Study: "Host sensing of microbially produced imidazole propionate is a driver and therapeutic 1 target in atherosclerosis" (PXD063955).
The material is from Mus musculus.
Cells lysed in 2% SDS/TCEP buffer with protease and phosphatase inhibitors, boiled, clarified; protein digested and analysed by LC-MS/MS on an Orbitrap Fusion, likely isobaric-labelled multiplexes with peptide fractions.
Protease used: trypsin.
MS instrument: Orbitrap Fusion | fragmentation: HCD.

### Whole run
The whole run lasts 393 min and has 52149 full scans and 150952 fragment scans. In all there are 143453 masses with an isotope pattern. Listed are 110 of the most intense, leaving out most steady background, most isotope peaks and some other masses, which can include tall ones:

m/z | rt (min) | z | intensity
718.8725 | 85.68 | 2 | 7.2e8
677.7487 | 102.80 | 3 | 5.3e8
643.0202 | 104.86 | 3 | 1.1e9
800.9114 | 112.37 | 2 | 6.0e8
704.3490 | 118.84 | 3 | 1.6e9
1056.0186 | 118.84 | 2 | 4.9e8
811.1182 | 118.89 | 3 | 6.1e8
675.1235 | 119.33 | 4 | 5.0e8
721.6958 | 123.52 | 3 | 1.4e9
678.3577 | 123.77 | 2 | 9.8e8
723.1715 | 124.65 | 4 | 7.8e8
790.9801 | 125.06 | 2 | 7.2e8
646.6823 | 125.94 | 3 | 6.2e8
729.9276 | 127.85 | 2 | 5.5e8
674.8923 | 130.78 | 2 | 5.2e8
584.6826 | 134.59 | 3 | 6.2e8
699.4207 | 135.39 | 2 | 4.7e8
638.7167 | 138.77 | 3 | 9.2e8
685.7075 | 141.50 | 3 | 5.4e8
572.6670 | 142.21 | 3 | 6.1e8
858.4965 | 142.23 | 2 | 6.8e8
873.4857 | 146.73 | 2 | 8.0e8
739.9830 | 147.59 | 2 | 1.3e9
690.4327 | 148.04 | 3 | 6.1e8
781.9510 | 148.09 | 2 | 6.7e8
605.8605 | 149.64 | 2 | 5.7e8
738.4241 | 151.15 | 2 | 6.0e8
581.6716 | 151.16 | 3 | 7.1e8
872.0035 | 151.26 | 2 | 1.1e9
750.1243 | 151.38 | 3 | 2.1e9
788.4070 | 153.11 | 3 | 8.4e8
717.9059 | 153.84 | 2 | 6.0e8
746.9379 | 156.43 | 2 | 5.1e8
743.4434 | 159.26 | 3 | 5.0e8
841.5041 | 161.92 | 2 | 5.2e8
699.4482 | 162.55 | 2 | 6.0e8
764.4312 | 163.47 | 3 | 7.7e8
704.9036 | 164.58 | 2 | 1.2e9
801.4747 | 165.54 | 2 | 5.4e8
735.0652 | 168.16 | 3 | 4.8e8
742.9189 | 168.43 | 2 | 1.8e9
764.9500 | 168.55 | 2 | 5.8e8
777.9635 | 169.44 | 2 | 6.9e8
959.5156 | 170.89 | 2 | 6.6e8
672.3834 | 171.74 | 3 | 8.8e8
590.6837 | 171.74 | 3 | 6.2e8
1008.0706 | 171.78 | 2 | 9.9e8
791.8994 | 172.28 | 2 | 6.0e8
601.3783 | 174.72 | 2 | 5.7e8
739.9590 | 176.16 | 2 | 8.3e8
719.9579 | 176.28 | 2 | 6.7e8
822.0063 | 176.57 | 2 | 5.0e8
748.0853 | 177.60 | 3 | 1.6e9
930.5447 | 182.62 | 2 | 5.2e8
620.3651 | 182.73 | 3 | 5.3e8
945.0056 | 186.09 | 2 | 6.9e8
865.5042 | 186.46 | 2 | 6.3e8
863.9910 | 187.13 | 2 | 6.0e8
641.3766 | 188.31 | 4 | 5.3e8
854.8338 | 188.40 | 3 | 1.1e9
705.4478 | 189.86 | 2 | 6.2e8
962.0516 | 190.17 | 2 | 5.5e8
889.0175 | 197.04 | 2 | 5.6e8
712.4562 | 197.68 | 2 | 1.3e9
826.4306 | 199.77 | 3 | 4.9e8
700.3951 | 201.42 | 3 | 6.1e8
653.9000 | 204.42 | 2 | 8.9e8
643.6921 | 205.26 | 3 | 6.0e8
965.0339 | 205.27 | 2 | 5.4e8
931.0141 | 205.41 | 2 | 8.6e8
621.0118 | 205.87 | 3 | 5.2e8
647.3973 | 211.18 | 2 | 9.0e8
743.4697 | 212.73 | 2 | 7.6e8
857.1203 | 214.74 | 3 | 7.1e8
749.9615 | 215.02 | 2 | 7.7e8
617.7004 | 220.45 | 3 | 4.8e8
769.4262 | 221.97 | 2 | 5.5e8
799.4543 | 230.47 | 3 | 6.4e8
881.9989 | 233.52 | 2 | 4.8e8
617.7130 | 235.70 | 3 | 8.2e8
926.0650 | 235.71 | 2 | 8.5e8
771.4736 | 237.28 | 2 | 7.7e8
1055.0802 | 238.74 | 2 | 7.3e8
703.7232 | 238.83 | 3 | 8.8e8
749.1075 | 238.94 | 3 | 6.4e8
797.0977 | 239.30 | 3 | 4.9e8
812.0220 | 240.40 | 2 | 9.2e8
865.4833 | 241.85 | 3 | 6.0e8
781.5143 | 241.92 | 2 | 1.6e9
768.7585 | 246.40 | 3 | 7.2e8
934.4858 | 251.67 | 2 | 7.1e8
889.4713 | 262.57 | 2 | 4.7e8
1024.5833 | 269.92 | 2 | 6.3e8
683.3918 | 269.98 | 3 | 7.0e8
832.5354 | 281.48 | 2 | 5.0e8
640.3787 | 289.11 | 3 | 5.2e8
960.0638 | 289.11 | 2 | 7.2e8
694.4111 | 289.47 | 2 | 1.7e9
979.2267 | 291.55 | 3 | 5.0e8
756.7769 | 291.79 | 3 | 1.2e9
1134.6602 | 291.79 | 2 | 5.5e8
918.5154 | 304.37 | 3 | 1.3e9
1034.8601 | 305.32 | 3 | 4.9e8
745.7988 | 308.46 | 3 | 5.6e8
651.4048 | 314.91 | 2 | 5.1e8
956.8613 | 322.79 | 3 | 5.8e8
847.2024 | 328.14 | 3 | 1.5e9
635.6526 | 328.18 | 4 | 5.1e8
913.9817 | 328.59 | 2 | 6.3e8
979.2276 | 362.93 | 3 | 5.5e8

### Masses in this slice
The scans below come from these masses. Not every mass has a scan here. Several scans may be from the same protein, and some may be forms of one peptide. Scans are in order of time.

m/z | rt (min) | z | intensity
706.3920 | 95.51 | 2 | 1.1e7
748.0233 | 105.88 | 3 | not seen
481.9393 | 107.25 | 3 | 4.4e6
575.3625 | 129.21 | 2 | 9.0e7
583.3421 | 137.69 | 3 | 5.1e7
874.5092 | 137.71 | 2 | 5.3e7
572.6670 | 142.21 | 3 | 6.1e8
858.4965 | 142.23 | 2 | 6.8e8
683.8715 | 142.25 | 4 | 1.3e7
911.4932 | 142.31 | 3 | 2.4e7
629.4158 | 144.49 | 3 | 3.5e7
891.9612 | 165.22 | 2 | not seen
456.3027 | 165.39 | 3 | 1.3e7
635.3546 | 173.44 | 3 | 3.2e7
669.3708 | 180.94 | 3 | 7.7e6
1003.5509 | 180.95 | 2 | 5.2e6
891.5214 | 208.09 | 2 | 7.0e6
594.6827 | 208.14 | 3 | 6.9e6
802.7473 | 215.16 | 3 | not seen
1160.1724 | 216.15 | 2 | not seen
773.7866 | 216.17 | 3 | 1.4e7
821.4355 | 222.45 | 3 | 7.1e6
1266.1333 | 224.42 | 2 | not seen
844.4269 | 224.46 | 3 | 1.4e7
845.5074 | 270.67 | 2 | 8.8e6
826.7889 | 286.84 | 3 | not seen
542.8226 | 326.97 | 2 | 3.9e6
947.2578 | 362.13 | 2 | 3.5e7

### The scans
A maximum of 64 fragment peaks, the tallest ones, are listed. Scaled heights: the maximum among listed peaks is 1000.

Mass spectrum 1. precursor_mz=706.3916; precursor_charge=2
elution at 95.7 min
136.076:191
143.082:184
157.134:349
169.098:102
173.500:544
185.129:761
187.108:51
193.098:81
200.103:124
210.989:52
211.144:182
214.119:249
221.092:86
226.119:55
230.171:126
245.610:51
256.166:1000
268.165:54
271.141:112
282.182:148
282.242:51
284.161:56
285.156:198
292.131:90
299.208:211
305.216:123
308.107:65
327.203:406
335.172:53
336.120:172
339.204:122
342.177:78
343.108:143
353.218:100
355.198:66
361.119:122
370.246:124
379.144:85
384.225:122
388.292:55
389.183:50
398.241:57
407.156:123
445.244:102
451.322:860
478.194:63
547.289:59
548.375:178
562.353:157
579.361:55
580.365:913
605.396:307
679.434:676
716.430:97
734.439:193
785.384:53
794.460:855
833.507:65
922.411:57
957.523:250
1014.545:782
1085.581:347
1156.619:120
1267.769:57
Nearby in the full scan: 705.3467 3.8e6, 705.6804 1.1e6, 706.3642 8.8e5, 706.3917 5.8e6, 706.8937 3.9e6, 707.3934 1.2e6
Rank 1: ALAAAGYDVEK[TMTpro] [almost certain, 99%]
Source protein: Histone H1.2 (H1-2, P15864) (or a close relative)
Assignments: imm. Y (136.076), int(AA) (143.082), a2 (157.134), b2 (185.129), int(GY-CO) (193.098), int(AAG) (200.103), int(AAA) (214.119), int(GY) (221.092), b3 (256.166), int(AAAG) (271.141), int(AGY) (292.131), a4 (299.208), whole tag (305.216), b4 (327.203), int(GYD) (336.120), a5 (370.246), b5 (398.241), int(AGYD) (407.156), y1 (451.322), y2-H2O (562.353), y2 (580.365), y3 (679.434), y4 (794.460), y5 (957.523), y6 (1014.545), y7 (1085.581), y8 (1156.619)

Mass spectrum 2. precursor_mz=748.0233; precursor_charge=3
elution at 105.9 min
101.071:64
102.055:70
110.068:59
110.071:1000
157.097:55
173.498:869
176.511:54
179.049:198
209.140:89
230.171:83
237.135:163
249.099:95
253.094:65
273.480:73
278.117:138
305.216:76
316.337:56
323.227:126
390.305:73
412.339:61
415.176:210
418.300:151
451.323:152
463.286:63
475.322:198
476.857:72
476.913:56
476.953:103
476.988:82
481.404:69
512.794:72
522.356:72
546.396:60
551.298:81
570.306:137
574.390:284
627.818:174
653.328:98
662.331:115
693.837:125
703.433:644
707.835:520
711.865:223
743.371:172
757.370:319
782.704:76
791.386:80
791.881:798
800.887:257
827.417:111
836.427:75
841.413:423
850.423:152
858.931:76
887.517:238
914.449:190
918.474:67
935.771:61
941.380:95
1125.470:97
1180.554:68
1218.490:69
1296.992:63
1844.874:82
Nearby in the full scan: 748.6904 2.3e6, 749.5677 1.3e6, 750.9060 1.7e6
Rank 1: [TMTpro]-LGVEPSHDDC[Carbamidomethyl]VSVQHVC[Carbamidomethyl] [almost certain, 99%]
Source protein: Hexokinase-1 (Hk1, P17710)
Assignments: imm. Q (101.071), imm. E (102.055), imm. H (110.071), int(GV) (157.097), y1 (179.049), int(HV-CO) (209.140), int(HV) (237.135), int(HD) (253.094), y2 (278.117), whole tag (305.216), a1 (390.305), y3 (415.176), b1 (418.300), b2 (475.322), b7²⁺ (512.794), a3 (546.396), b8²⁺ (570.306), b3 (574.390), b9²⁺ (627.818), b4 (703.433), b10²⁺ (707.835), b11²⁺ (757.370), b12-H2O²⁺ (791.881), b12²⁺ (800.887), b13-H2O²⁺ (841.413), b13²⁺ (850.423), b6 (887.517), b14²⁺ (914.449), y10 (1218.490)

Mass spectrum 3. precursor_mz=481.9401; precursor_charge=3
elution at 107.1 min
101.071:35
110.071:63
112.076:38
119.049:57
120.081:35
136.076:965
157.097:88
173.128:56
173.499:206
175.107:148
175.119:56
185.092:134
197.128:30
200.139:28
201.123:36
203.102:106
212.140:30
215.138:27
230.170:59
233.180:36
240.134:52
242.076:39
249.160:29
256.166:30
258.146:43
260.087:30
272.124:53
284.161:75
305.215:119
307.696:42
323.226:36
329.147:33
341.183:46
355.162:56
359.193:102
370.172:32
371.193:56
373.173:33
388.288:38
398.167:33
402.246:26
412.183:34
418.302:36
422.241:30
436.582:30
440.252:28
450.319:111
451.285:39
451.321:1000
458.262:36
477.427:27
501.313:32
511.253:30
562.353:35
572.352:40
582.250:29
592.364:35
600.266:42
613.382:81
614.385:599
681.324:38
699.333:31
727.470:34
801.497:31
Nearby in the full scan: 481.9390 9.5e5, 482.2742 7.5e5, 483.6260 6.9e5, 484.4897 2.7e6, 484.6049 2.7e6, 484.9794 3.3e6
Rank 1: TTVGVDGSLYK[TMTpro] [almost certain, 99%]
Source protein: Hexokinase-1 (Hk1, P17710)
Assignments: imm. Y (136.076), int(VG) (157.097), int(TV-CO) (173.128), a2 (175.107), b2-H2O (185.092), int(TV) (201.123), b2 (203.102), int(TVG-H2O) (240.134), int(DGS-H2O) (242.076), int(VGV) (256.166), int(TVG) (258.146), int(DGS) (260.087), int(GVD) (272.124), b3-H2O (284.161), whole tag (305.215), y2²⁺ (307.696), int(GVDG) (329.147), b4-H2O (341.183), b4 (359.193), int(VGVD) (371.193), int(DGSL) (373.173), b5-H2O (440.252), y1 (451.321), b5 (458.262), y2 (614.385), b8-H2O (699.333), y3 (727.470)

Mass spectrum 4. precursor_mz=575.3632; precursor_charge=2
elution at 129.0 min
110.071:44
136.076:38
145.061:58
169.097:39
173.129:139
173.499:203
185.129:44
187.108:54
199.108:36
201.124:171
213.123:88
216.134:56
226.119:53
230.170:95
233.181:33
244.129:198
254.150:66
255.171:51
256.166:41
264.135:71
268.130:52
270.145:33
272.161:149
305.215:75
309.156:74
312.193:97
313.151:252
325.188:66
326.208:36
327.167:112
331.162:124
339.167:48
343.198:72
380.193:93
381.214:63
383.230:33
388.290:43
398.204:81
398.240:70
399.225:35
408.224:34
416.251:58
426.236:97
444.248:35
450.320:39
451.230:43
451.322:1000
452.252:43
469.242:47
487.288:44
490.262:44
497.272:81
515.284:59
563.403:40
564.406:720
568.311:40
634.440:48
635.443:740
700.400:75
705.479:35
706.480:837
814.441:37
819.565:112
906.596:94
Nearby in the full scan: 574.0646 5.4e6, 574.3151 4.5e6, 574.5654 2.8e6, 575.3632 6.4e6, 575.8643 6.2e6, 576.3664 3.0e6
Rank 1: SGVSLAALK[TMTpro] [almost certain, 99%]
Source protein: Histone H1.2 (H1-2, P15864) (or a close relative)
Assignments: b2 (145.061), int(VS-H2O) (169.097), int(SL-CO) (173.129), int(LA) (185.129), int(VS) (187.108), int(SL) (201.124), a3 (216.134), b3-H2O (226.119), b3 (244.129), int(SLA-H2O) (254.150), int(LAA) (256.166), int(SLA) (272.161), whole tag (305.215), b4-H2O (313.151), b4 (331.162), int(SLAA) (343.198), a5 (416.251), b5-H2O (426.236), b5 (444.248), y1 (451.322), a6 (487.288), b6-H2O (497.272), b6 (515.284), y2 (564.406), b7-H2O (568.311), y3 (635.443), y4 (706.480), y5 (819.565), y6 (906.596)

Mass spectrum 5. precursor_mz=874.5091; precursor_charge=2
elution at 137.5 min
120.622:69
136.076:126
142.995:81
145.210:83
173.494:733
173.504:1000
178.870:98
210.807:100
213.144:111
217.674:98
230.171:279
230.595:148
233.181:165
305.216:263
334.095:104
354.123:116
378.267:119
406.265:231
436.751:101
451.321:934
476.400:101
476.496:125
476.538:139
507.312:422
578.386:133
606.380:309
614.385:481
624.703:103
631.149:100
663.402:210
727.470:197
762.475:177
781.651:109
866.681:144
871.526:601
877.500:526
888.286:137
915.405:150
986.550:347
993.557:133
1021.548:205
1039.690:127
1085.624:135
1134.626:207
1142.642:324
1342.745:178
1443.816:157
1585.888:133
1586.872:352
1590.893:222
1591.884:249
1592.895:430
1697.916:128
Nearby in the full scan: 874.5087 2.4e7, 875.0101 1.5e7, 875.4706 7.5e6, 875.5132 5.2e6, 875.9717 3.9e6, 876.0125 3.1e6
Relative to scan 3, the neutral mass is about 304.21 Da heavier. Shared peaks include that scan's y1, y2 and y3. Moved by the same mass: that scan's b2 to 507.312, b4 to 663.402, b5 to 762.475.
Rank 1: [TMTpro]-TTVGVDGSLYK[TMTpro] [almost certain, 99%]
Source protein: Hexokinase-1 (Hk1, P17710)
Assignments: imm. Y (136.076), whole tag (305.216), a1 (378.267), b1 (406.265), y1 (451.321), b2 (507.312), a3 (578.386), b3 (606.380), y2 (614.385), b4 (663.402), y3 (727.470), b5 (762.475), y5 (871.526), b6 (877.500), y6 (986.550), a8 (993.557), b8 (1021.548), y7 (1085.624), b9 (1134.626), y8 (1142.642)

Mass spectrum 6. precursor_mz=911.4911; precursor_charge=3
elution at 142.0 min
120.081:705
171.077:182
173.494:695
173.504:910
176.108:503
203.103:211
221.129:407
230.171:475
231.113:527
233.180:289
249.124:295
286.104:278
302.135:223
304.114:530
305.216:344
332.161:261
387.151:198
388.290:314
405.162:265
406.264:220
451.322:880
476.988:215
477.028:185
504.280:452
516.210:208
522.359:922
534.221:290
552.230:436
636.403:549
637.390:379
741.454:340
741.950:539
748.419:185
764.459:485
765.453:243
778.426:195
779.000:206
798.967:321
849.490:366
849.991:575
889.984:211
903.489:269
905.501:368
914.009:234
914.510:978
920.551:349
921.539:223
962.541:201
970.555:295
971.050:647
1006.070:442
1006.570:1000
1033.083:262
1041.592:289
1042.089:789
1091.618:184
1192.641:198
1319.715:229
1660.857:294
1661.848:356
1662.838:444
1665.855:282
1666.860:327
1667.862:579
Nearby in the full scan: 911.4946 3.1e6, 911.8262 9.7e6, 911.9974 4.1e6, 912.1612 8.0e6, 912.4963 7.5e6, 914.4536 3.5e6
Rank 1: FTTSDVAAIETDK[TMTpro]EGVQNAK[TMTpro] [almost certain, 99%]
Source protein: Hexokinase-1 (Hk1, P17710)
Assignments: imm. F (120.081), a2 (221.129), b2-H2O (231.113), b2 (249.124), int(TSD-H2O) (286.104), int(SDV) (302.135), int(TSD) (304.114), whole tag (305.216), b3-H2O (332.161), int(TTSD) (405.162), y1 (451.322), y2 (522.359), b5-H2O (534.221), b5 (552.230), y3 (636.403), y8²⁺ (741.454), y8²⁺ isotope (741.950), y4 (764.459), int(ETDK[TMTpro]) (778.426), y9²⁺ (798.967), y10²⁺ (849.490), y10²⁺ isotope (849.991), y11²⁺ (914.009), y6 (920.551), y12²⁺ (970.555), y12²⁺ isotope (971.050), y13²⁺ (1006.070), y13²⁺ isotope (1006.570), y14-NH3²⁺ (1033.083), y14²⁺ (1041.592), b13-NH3 (1666.860), b13-NH3 isotope (1667.862)

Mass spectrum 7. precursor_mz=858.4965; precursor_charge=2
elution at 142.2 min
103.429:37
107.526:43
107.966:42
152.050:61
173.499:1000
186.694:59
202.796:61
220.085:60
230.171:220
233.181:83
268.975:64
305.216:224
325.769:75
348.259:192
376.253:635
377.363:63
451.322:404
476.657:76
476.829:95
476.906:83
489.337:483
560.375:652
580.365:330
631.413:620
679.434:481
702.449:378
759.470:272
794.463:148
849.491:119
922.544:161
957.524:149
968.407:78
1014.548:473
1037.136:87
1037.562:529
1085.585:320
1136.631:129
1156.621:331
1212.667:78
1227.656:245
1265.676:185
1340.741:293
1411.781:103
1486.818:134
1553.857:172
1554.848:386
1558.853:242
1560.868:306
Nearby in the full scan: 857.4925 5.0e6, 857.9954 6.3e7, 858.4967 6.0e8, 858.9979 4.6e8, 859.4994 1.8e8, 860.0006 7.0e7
Relative to scan 1, this peptide measures about 304.21 Da heavier. Recurring here: scan 1's y1, y2, y3, y4, y5, y6, y7 and y8. Shifted by that mass: that scan's b2 to 489.337, b3 to 560.375, b4 to 631.413, b5 to 702.449.
Rank 1: [TMTpro]-ALAAAGYDVEK[TMTpro] [almost certain, 99%]
Source protein: Histone H1.2 (H1-2, P15864) (or a close relative)
Assignments: whole tag (305.216), a1 (348.259), b1 (376.253), y1 (451.322), b2 (489.337), b3 (560.375), y2 (580.365), b4 (631.413), y3 (679.434), b5 (702.449), b6 (759.470), y4 (794.463), precursor-H2O²⁺ (849.491), b7 (922.544), y5 (957.524), y6 (1014.548), b8 (1037.562), y7 (1085.585), b9 (1136.631), y8 (1156.621), y9 (1227.656), b10 (1265.676), y10 (1340.741)

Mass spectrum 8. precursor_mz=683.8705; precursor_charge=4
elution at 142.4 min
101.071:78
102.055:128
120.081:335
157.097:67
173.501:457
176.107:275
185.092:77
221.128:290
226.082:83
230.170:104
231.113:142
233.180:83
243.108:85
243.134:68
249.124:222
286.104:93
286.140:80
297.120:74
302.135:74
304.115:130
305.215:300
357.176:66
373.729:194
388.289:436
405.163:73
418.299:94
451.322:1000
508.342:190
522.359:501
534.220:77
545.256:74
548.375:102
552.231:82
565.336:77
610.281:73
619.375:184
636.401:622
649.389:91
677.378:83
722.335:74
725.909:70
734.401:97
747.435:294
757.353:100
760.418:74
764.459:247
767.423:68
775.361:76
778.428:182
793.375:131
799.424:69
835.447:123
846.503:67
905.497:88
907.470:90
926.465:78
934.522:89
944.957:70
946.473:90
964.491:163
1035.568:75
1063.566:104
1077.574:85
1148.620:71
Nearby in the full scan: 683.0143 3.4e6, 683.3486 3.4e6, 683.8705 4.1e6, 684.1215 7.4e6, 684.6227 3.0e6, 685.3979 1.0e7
The same neutral mass as scan 6, at another charge and at about the same time. The peaks in common include that scan's b2, b5, y1, y2, y3 and y4.
Rank 1: FTTSDVAAIETDK[TMTpro]EGVQNAK[TMTpro] [highly likely, 90%]
Source protein: Hexokinase-1 (Hk1, P17710)
Assignments: imm. Q (101.071), imm. E (102.055), imm. F (120.081), int(GV) (157.097), a2 (221.128), b2-H2O (231.113), int(QN) (243.108), int(IE) (243.134), b2 (249.124), int(TSD-H2O) (286.104), int(DVA) (286.140), int(SDV) (302.135), int(TSD) (304.115), whole tag (305.215), int(DVAA) (357.176), int(TTSD) (405.163), y1 (451.322), y2 (522.359), b5-H2O (534.220), b5 (552.231), y3-NH3 (619.375), y3 (636.401), int(TDK[TMTpro]) (649.389), int(DK[TMTpro]E) (677.378), b7 (722.335), int(DK[TMTpro]EG) (734.401), y4-NH3 (747.435), y4 (764.459), b8-H2O (775.361), int(ETDK[TMTpro]) (778.428), b8 (793.375), y5-NH3 (846.503), y11-NH3²⁺ (905.497), b15-H2O²⁺ (926.465)

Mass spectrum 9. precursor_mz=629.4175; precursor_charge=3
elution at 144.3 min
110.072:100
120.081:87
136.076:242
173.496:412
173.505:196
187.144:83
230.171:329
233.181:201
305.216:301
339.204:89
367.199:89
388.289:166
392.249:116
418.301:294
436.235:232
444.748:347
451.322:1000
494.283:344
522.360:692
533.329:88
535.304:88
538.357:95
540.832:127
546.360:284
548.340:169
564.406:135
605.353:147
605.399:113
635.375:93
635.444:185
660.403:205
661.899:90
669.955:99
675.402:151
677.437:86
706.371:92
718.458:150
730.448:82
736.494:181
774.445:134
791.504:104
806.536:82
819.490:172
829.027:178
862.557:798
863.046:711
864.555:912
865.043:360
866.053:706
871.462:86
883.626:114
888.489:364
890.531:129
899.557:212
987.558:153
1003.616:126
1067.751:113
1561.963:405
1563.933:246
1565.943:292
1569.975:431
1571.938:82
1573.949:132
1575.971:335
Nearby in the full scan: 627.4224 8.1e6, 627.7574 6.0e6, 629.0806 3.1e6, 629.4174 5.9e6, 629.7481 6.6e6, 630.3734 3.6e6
Rank 1: [TMTpro]-SGVSLAALK[TMTpro]K[TMTpro] [highly likely, 90%]
Source protein: Histone H1.2 (H1-2, P15864) (or a close relative)
Assignments: whole tag (305.216), b1 (392.249), y1 (451.322), b3 (548.340), b4 (635.375), y7²⁺ (669.955), b9²⁺ (718.458), b5-H2O (730.448), a6 (791.504), b6 (819.490), y2 (883.626), b7 (890.531), b8 (1003.616), y4 (1067.751)

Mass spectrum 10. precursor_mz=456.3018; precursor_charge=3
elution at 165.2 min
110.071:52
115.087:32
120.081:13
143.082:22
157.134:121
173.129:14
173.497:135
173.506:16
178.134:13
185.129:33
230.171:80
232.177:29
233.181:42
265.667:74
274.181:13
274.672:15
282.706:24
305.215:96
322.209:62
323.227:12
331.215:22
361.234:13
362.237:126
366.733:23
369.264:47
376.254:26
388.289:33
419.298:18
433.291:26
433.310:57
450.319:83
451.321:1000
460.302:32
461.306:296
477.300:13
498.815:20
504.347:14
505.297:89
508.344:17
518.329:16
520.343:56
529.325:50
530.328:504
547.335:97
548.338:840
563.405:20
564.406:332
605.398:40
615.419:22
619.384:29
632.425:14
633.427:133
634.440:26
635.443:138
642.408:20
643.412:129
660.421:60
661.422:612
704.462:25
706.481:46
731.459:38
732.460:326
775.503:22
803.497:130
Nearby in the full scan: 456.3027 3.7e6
Against scan 4, the neutral mass is about 217.17 Da heavier. Shared peaks include scan 4's y1, y2, y3 and y4. Moved by the same mass: that scan's b2 to 362.237 (b1 here), b3 to 461.306 (b2 here), b4 to 548.338 (b3 here), b5 to 661.422 (b4 here), b6 to 732.460 (b5 here).
Rank 1: [TMTpro]-GVSLAALK[TMTpro] [almost certain, 99%]
Source protein: Histone H1.2 (H1-2, P15864) (or a close relative)
Assignments: int(AA-CO) (115.087), int(AA) (143.082), int(LA-CO) (157.134), int(LA) (185.129), y2²⁺ (282.706), whole tag (305.215), b1 (362.237), a2 (433.310), y1 (451.321), b2 (461.306), a3 (520.343), b3-H2O (530.328), b3 (548.338), y2 (564.406), a4 (633.427), y3 (635.443), b4-H2O (643.412), b4 (661.422), a5 (704.462), y4 (706.481), b5 (732.460), a6 (775.503), b6 (803.497)

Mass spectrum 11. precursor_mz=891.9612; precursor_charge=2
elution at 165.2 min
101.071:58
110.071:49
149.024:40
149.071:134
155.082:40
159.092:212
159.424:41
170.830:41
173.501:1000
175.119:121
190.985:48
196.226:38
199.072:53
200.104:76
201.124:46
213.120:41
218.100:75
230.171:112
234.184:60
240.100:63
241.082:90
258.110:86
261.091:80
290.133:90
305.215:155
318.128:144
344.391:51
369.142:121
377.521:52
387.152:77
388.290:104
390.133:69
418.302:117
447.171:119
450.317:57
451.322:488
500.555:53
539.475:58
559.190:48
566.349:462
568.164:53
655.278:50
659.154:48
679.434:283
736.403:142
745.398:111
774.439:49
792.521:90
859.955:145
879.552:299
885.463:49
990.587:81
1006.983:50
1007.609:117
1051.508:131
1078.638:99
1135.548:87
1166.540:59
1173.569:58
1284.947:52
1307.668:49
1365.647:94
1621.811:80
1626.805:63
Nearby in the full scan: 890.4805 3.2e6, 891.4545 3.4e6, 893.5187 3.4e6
Rank 1: unassigned

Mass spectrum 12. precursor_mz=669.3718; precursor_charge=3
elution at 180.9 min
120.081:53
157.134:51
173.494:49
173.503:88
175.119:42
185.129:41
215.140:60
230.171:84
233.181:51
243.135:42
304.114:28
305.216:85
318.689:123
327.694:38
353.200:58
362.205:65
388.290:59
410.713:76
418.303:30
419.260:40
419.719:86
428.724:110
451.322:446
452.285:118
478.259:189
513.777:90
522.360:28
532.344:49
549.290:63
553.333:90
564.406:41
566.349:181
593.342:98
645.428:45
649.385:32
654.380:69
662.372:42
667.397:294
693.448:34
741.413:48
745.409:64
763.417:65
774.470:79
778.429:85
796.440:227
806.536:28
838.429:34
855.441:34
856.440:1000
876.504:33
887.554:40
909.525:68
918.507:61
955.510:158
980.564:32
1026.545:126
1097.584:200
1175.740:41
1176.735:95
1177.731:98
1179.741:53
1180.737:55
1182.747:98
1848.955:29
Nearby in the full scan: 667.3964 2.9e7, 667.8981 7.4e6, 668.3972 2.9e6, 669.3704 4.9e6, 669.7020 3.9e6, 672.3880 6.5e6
Rank 1: [TMTpro]-FTTSDVAAIETDK[TMTpro] [almost certain, 99%]
Source protein: Hexokinase-1 (Hk1, P17710)
Assignments: imm. F (120.081), int(AI-CO) (157.134), int(AI) (185.129), int(IE-CO) (215.140), int(IE) (243.135), int(TSD) (304.114), whole tag (305.216), y1 (451.322), b1 (452.285), b2 (553.333), y2 (566.349), y3-H2O (649.385), b3 (654.380), y3 (667.397), b4 (741.413), y4-H2O (778.429), y4 (796.440), b5-H2O (838.429), b5 (856.440), y5 (909.525), b6 (955.510), y6 (980.564), b7 (1026.545), b8 (1097.584)

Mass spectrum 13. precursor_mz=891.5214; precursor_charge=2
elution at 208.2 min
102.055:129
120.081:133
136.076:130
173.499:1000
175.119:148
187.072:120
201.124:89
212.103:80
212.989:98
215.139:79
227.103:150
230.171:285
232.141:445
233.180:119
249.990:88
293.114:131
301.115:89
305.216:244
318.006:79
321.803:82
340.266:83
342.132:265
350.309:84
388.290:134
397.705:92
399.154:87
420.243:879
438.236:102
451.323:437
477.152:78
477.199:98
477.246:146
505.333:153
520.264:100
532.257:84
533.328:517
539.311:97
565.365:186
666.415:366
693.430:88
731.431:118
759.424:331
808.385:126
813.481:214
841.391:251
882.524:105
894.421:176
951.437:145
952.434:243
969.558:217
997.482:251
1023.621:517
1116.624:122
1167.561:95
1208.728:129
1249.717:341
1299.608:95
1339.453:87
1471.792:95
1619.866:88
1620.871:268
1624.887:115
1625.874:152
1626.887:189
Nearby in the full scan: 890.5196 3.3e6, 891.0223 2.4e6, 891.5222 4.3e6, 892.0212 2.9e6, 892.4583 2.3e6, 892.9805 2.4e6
Rank 1: [TMTpro]-DLPEPLFTNK[TMTpro] [almost certain, 99%]
Source protein: StAR-related lipid transfer protein 13 (Stard13, Q923Q2)
Assignments: imm. E (102.055), imm. F (120.081), whole tag (305.216), b1 (420.243), y1 (451.323), a2 (505.333), b2 (533.328), y2 (565.365), y3 (666.415), a4 (731.431), b4 (759.424), y4 (813.481), precursor-H2O²⁺ (882.524), b6 (969.558), y6 (1023.621), b7 (1116.624), y8 (1249.717)

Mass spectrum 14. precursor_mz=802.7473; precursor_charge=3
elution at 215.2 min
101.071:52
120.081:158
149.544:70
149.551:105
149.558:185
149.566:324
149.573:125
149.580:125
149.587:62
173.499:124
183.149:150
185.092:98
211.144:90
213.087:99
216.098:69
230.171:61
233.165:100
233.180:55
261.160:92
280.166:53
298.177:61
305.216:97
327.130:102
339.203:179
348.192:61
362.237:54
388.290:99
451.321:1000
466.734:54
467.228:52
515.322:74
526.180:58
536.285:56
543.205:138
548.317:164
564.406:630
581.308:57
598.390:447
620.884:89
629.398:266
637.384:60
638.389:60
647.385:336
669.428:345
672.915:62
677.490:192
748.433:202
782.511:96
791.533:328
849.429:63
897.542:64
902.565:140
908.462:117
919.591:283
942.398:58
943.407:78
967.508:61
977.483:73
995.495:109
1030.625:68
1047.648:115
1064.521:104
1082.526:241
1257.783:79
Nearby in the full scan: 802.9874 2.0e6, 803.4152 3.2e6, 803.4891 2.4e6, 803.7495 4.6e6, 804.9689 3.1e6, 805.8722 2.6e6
Rank 1: [TMTpro]-GWVTC[Carbamidomethyl]SSPDNTDLAFK[TMTpro] [almost certain, 99%]
Source protein: StAR-related lipid transfer protein 13 (Stard13, Q923Q2)
Assignments: imm. F (120.081), whole tag (305.216), int(PDN) (327.130), b1 (362.237), y1 (451.321), int(PDNTD) (543.205), b2 (548.317), y2 (598.390), b3 (647.385), y3 (669.428), b4 (748.433), y4 (782.511), y5 (897.542), b5 (908.462), b6-H2O (977.483), b6 (995.495), b7-H2O (1064.521), b7 (1082.526)

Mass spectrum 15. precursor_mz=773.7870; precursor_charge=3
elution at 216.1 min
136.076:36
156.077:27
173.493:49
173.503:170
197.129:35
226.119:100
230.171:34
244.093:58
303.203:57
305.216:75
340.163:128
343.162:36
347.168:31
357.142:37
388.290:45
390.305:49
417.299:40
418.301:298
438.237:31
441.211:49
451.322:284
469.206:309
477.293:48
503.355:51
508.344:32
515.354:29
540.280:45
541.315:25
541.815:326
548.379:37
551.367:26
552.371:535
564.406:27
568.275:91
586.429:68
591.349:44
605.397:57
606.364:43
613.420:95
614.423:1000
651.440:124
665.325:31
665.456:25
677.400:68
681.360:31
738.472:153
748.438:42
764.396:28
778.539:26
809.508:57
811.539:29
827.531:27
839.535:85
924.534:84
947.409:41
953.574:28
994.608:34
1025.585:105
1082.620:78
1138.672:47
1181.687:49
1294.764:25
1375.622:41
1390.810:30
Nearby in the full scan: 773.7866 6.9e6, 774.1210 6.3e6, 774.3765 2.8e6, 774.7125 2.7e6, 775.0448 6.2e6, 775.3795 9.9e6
Rank 1: [TMTpro]-LPVPQNEVITDASVTK[TMTpro] [almost certain, 99%]
Source protein: Echinoderm microtubule-associated protein-like 4 (Eml4, Q3UMY5)
Assignments: int(PV) (197.129), int(PQ) (226.119), int(NE) (244.093), whole tag (305.216), int(PQN) (340.163), int(NEV) (343.162), a1 (390.305), b1 (418.301), y1 (451.322), int(PQNE) (469.206), b2 (515.354), y2 (552.371), int(PQNEV) (568.275), a3 (586.429), b3 (614.423), y3 (651.440), int(PVPQNE) (665.325), int(PQNEVI) (681.360), y4 (738.472), y5 (809.508), a5 (811.539), b5 (839.535), y6 (924.534), b6 (953.574), y7 (1025.585), b7 (1082.620), y8 (1138.672), b8 (1181.687), b9 (1294.764)

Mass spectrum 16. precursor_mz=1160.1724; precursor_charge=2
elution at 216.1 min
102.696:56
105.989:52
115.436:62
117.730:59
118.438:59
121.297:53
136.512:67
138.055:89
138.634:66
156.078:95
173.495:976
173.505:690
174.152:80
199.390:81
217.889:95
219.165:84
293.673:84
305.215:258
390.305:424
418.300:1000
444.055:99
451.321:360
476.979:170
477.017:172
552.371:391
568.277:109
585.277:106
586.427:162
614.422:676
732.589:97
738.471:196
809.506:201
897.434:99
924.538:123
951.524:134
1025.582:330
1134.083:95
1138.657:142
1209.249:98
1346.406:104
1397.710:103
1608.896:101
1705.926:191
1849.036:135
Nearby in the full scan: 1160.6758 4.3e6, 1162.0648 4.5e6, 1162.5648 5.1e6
The same neutral mass as scan 15, at another charge and at about the same time. Recurring here: scan 15's b3, y1, y2, y4, y5, y6, y7 and y8.
Rank 1: [TMTpro]-LPVPQNEVITDASVTK[TMTpro] [almost certain, 99%]
Source protein: Echinoderm microtubule-associated protein-like 4 (Eml4, Q3UMY5)
Assignments: whole tag (305.215), a1 (390.305), b1 (418.300), y1 (451.321), y2 (552.371), int(PQNEV) (568.277), a3 (586.427), b3 (614.422), y4 (738.471), y5 (809.506), y6 (924.538), y15²⁺ (951.524), y7 (1025.582), y8 (1138.657), y12 (1608.896), y13 (1705.926)

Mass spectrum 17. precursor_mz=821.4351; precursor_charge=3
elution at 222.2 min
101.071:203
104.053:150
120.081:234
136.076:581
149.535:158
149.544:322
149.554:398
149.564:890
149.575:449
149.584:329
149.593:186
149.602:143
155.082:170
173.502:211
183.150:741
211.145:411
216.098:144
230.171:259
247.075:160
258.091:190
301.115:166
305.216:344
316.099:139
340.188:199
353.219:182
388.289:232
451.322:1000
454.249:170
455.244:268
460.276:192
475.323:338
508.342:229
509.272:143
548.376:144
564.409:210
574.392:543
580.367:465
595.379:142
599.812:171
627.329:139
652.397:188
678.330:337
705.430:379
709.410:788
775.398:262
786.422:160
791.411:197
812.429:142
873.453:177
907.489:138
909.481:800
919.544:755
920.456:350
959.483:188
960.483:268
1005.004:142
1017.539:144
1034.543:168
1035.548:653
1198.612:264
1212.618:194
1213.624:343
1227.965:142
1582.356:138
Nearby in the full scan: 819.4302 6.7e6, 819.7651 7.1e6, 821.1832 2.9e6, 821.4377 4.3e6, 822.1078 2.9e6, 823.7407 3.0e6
Rank 1: [TMTpro]-AVVMDSQYLIEPC[Carbamidomethyl]GSGK[TMTpro] [almost certain, 99%]
Source protein: StAR-related lipid transfer protein 13 (Stard13, Q923Q2)
Assignments: imm. Q (101.071), imm. M (104.053), imm. Y (136.076), whole tag (305.216), int(IEP) (340.188), y1 (451.322), y6²⁺ (455.244), b2 (475.323), y2 (508.342), b3 (574.392), y3 (595.379), y4 (652.397), b4 (705.430), y5 (812.429), b6 (907.489), y6 (909.481), b7-H2O (1017.539), b7 (1035.548), b8 (1198.612)

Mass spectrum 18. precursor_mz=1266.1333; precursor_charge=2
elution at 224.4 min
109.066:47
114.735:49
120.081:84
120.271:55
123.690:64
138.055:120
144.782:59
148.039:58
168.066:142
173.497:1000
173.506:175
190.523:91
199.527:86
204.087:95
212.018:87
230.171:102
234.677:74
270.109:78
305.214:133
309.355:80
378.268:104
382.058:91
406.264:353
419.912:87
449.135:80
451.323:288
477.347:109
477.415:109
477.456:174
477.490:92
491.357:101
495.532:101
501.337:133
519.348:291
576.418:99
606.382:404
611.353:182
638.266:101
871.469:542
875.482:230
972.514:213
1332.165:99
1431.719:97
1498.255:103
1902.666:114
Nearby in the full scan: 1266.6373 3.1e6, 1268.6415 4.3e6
Rank 1: [TMTpro]-TLSPGDSFSTFDTPYC[Carbamidomethyl]K[TMTpro] [almost certain, 99%]
Source protein: Omega-amidase NIT2 (Nit2, Q9JHW2)
Assignments: imm. F (120.081), int(PGD) (270.109), whole tag (305.214), a1 (378.268), b1 (406.264), y1 (451.323), a2 (491.357), b2-H2O (501.337), b2 (519.348), b3 (606.382), y2 (611.353), y4 (871.469), b6 (875.482), y5 (972.514)

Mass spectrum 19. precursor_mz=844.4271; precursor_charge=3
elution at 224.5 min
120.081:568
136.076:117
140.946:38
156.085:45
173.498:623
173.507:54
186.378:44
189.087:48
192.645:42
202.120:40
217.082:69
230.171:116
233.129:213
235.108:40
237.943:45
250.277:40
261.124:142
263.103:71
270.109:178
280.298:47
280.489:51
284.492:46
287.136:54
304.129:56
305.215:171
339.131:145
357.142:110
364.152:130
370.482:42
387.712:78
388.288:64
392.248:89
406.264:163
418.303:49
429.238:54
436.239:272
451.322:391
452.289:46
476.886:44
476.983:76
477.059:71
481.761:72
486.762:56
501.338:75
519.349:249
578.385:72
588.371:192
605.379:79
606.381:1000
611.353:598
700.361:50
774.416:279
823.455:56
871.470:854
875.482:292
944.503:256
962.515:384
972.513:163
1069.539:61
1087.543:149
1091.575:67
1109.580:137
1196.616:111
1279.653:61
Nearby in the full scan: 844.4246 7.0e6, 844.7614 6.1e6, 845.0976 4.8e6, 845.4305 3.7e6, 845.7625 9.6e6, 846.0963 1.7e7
The same neutral mass as scan 18, at another charge and at about the same time. Recurring here: scan 18's b1, b2, b3, b6, y1, y2, y4 and y5.
Rank 1: [TMTpro]-TLSPGDSFSTFDTPYC[Carbamidomethyl]K[TMTpro] [almost certain, 99%]
Source protein: Omega-amidase NIT2 (Nit2, Q9JHW2)
Assignments: imm. F (120.081), imm. Y (136.076), int(ST) (189.087), int(DT) (217.082), int(PY-CO) (233.129), int(SF) (235.108), int(PY) (261.124), int(FD) (263.103), int(PGD) (270.109), whole tag (305.215), int(SPGD) (357.142), int(TFD) (364.152), y3²⁺ (387.712), b1 (406.264), y4²⁺ (436.239), y1 (451.322), y5²⁺ (486.762), b2-H2O (501.338), b2 (519.349), a3 (578.385), b3-H2O (588.371), b3 (606.381), y2 (611.353), y3 (774.416), y4 (871.470), b6 (875.482), b7-H2O (944.503), b7 (962.515), y5 (972.513), y6-H2O (1069.539), y6 (1087.543), b8-H2O (1091.575), b8 (1109.580), b9 (1196.616), b10-H2O (1279.653)

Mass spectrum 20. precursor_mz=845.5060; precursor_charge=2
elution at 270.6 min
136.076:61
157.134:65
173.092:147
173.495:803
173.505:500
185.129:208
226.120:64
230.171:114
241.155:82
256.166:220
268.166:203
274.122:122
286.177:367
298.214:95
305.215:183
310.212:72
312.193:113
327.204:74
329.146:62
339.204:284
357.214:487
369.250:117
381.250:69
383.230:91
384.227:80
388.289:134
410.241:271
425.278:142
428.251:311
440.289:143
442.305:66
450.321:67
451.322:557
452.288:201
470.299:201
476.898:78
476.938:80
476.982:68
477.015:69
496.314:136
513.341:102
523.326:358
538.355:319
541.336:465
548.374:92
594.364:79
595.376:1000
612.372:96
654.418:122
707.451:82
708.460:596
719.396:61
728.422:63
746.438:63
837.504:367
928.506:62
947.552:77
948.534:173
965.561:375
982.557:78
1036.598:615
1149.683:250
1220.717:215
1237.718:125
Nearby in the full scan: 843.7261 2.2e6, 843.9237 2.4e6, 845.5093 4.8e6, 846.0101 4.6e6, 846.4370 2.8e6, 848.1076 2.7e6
Rank 1: [TMTpro]-FAALMTRGSK[TMTpro] [more likely than not, 80%]
Source protein: Inward rectifier potassium channel 13 (Kcnj13, P86046), if the peptide is right
Assignments: int(AAL) (256.166), whole tag (305.215), y1 (451.322), b1 (452.288), b2 (523.326), y2 (538.355), b3 (594.364), y3 (595.376), b4 (707.451), y6-H2O (965.561), y8-H2O (1149.683), y9-H2O (1220.717)

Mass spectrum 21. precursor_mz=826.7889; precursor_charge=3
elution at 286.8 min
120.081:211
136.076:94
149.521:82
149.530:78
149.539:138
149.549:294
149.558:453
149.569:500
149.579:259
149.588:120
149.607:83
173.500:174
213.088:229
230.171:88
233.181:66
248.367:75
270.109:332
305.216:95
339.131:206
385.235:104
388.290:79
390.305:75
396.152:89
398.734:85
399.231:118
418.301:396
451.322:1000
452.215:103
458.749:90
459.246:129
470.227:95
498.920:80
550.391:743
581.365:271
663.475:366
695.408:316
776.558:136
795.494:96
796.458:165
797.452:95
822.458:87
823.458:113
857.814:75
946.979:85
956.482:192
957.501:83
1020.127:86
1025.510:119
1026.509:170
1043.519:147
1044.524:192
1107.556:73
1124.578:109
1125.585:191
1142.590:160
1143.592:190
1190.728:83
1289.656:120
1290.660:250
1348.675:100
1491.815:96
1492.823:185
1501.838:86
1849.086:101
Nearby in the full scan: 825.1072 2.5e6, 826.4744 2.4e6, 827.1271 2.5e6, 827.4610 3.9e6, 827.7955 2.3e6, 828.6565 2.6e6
Rank 1: [TMTpro]-LYNTC[Carbamidomethyl]SVFGPDGSLLVK[TMTpro] [almost certain, 99%]
Source protein: Omega-amidase NIT2 (Nit2, Q9JHW2)
Assignments: imm. F (120.081), imm. Y (136.076), int(PD) (213.088), int(GPD) (270.109), whole tag (305.216), a1 (390.305), b1 (418.301), y1 (451.322), int(PDGSL) (470.227), y2 (550.391), b2 (581.365), y3 (663.475), b3 (695.408), y4 (776.558), b4 (796.458), b5 (956.482), b6-H2O (1025.510), b6 (1043.519), b7-H2O (1124.578), b7 (1142.590), b7 isotope (1143.592), b8 (1289.656)

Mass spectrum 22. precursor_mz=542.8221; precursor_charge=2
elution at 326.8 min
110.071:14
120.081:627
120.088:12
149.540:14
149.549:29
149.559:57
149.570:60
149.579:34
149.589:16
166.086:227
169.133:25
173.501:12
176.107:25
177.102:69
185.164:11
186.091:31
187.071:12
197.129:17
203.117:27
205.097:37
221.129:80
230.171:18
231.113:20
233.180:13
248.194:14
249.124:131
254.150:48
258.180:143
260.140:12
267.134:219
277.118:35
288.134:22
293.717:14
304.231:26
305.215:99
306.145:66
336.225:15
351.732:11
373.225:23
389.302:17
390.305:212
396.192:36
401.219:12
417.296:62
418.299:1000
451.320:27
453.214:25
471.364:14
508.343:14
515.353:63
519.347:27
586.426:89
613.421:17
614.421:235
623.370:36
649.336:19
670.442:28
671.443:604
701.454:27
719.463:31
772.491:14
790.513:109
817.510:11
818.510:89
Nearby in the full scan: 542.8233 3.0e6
Rank 1: [TMTpro]-LPVGFTF [almost certain, 99%]
Source protein: Hexokinase-1 (Hk1, P17710)
Assignments: imm. F (120.081), y1 (166.086), int(PV-CO) (169.133), int(GF-CO) (177.102), int(PV) (197.129), int(GF) (205.097), y2-H2O (249.124), int(PVG) (254.150), y2 (267.134), int(GFT-H2O) (288.134), whole tag (305.215), int(GFT) (306.145), a1 (390.305), y3-H2O (396.192), int(PVGF) (401.219), b1 (418.299), y4-H2O (453.214), b2 (515.353), a3 (586.426), b3 (614.421), y6-H2O (649.336), b4 (671.443), a5 (790.513), b5 (818.510)

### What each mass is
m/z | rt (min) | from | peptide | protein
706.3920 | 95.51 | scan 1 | ALAAAGYDVEK[TMTpro] | H1-2 (or a close relative)
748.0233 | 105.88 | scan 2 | [TMTpro]-LGVEPSHDDC[Carbamidomethyl]VSVQHVC[Carbamidomethyl] | Hk1
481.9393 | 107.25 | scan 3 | TTVGVDGSLYK[TMTpro] | Hk1
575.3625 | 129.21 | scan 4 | SGVSLAALK[TMTpro] | H1-2 (or a close relative)
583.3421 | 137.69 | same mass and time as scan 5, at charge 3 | [TMTpro]-TTVGVDGSLYK[TMTpro] | Hk1
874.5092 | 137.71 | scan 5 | [TMTpro]-TTVGVDGSLYK[TMTpro] | Hk1
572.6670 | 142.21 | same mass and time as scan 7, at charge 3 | [TMTpro]-ALAAAGYDVEK[TMTpro] | H1-2 (or a close relative)
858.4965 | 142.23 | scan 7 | [TMTpro]-ALAAAGYDVEK[TMTpro] | H1-2 (or a close relative)
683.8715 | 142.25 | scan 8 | FTTSDVAAIETDK[TMTpro]EGVQNAK[TMTpro] | Hk1
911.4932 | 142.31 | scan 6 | FTTSDVAAIETDK[TMTpro]EGVQNAK[TMTpro] | Hk1
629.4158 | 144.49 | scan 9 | [TMTpro]-SGVSLAALK[TMTpro]K[TMTpro] | H1-2 (or a close relative)
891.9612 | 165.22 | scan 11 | no label | -
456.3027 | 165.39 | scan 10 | [TMTpro]-GVSLAALK[TMTpro] | H1-2 (or a close relative)
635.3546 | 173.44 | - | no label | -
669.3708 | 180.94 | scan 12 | [TMTpro]-FTTSDVAAIETDK[TMTpro] | Hk1
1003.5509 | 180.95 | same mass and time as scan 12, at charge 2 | [TMTpro]-FTTSDVAAIETDK[TMTpro] | Hk1
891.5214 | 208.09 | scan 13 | [TMTpro]-DLPEPLFTNK[TMTpro] | Stard13
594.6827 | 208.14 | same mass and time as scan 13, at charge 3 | [TMTpro]-DLPEPLFTNK[TMTpro] | Stard13
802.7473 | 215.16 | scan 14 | [TMTpro]-GWVTC[Carbamidomethyl]SSPDNTDLAFK[TMTpro] | Stard13
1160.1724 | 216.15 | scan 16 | [TMTpro]-LPVPQNEVITDASVTK[TMTpro] | Eml4
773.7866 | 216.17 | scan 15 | [TMTpro]-LPVPQNEVITDASVTK[TMTpro] | Eml4
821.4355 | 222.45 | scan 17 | [TMTpro]-AVVMDSQYLIEPC[Carbamidomethyl]GSGK[TMTpro] | Stard13
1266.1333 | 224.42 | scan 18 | [TMTpro]-TLSPGDSFSTFDTPYC[Carbamidomethyl]K[TMTpro] | Nit2
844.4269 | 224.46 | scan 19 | [TMTpro]-TLSPGDSFSTFDTPYC[Carbamidomethyl]K[TMTpro] | Nit2
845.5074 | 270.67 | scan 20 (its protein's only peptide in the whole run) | [TMTpro]-FAALMTRGSK[TMTpro] (uncertain) | Kcnj13, if the peptide is right (rests on one peptide)
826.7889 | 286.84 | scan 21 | [TMTpro]-LYNTC[Carbamidomethyl]SVFGPDGSLLVK[TMTpro] | Nit2
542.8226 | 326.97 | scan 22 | [TMTpro]-LPVGFTF | Hk1
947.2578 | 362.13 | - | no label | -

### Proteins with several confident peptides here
- Scans 1, 4, 7, 9 and 10: 4 peptides of Histone H1.2 (H1-2, P15864). These scans cover residues 55-75 of its 212 residues. Each could also come from a close relative.
- Scans 2, 3, 5, 6, 8, 12 and 22: 5 peptides of Hexokinase-1 (Hk1, P17710). These scans cover residues 204-210, 390-409, 415-431 and 464-474 of its 974 residues.
- Scans 13, 14 and 17: 3 peptides of StAR-related lipid transfer protein 13 (Stard13, Q923Q2). These scans cover residues 741-750, 927-942 and 1047-1063 of its 1113 residues.
- Scans 18, 19 and 21: 2 peptides of Omega-amidase NIT2 (Nit2, Q9JHW2). These scans cover residues 93-109 and 131-147 of its 276 residues.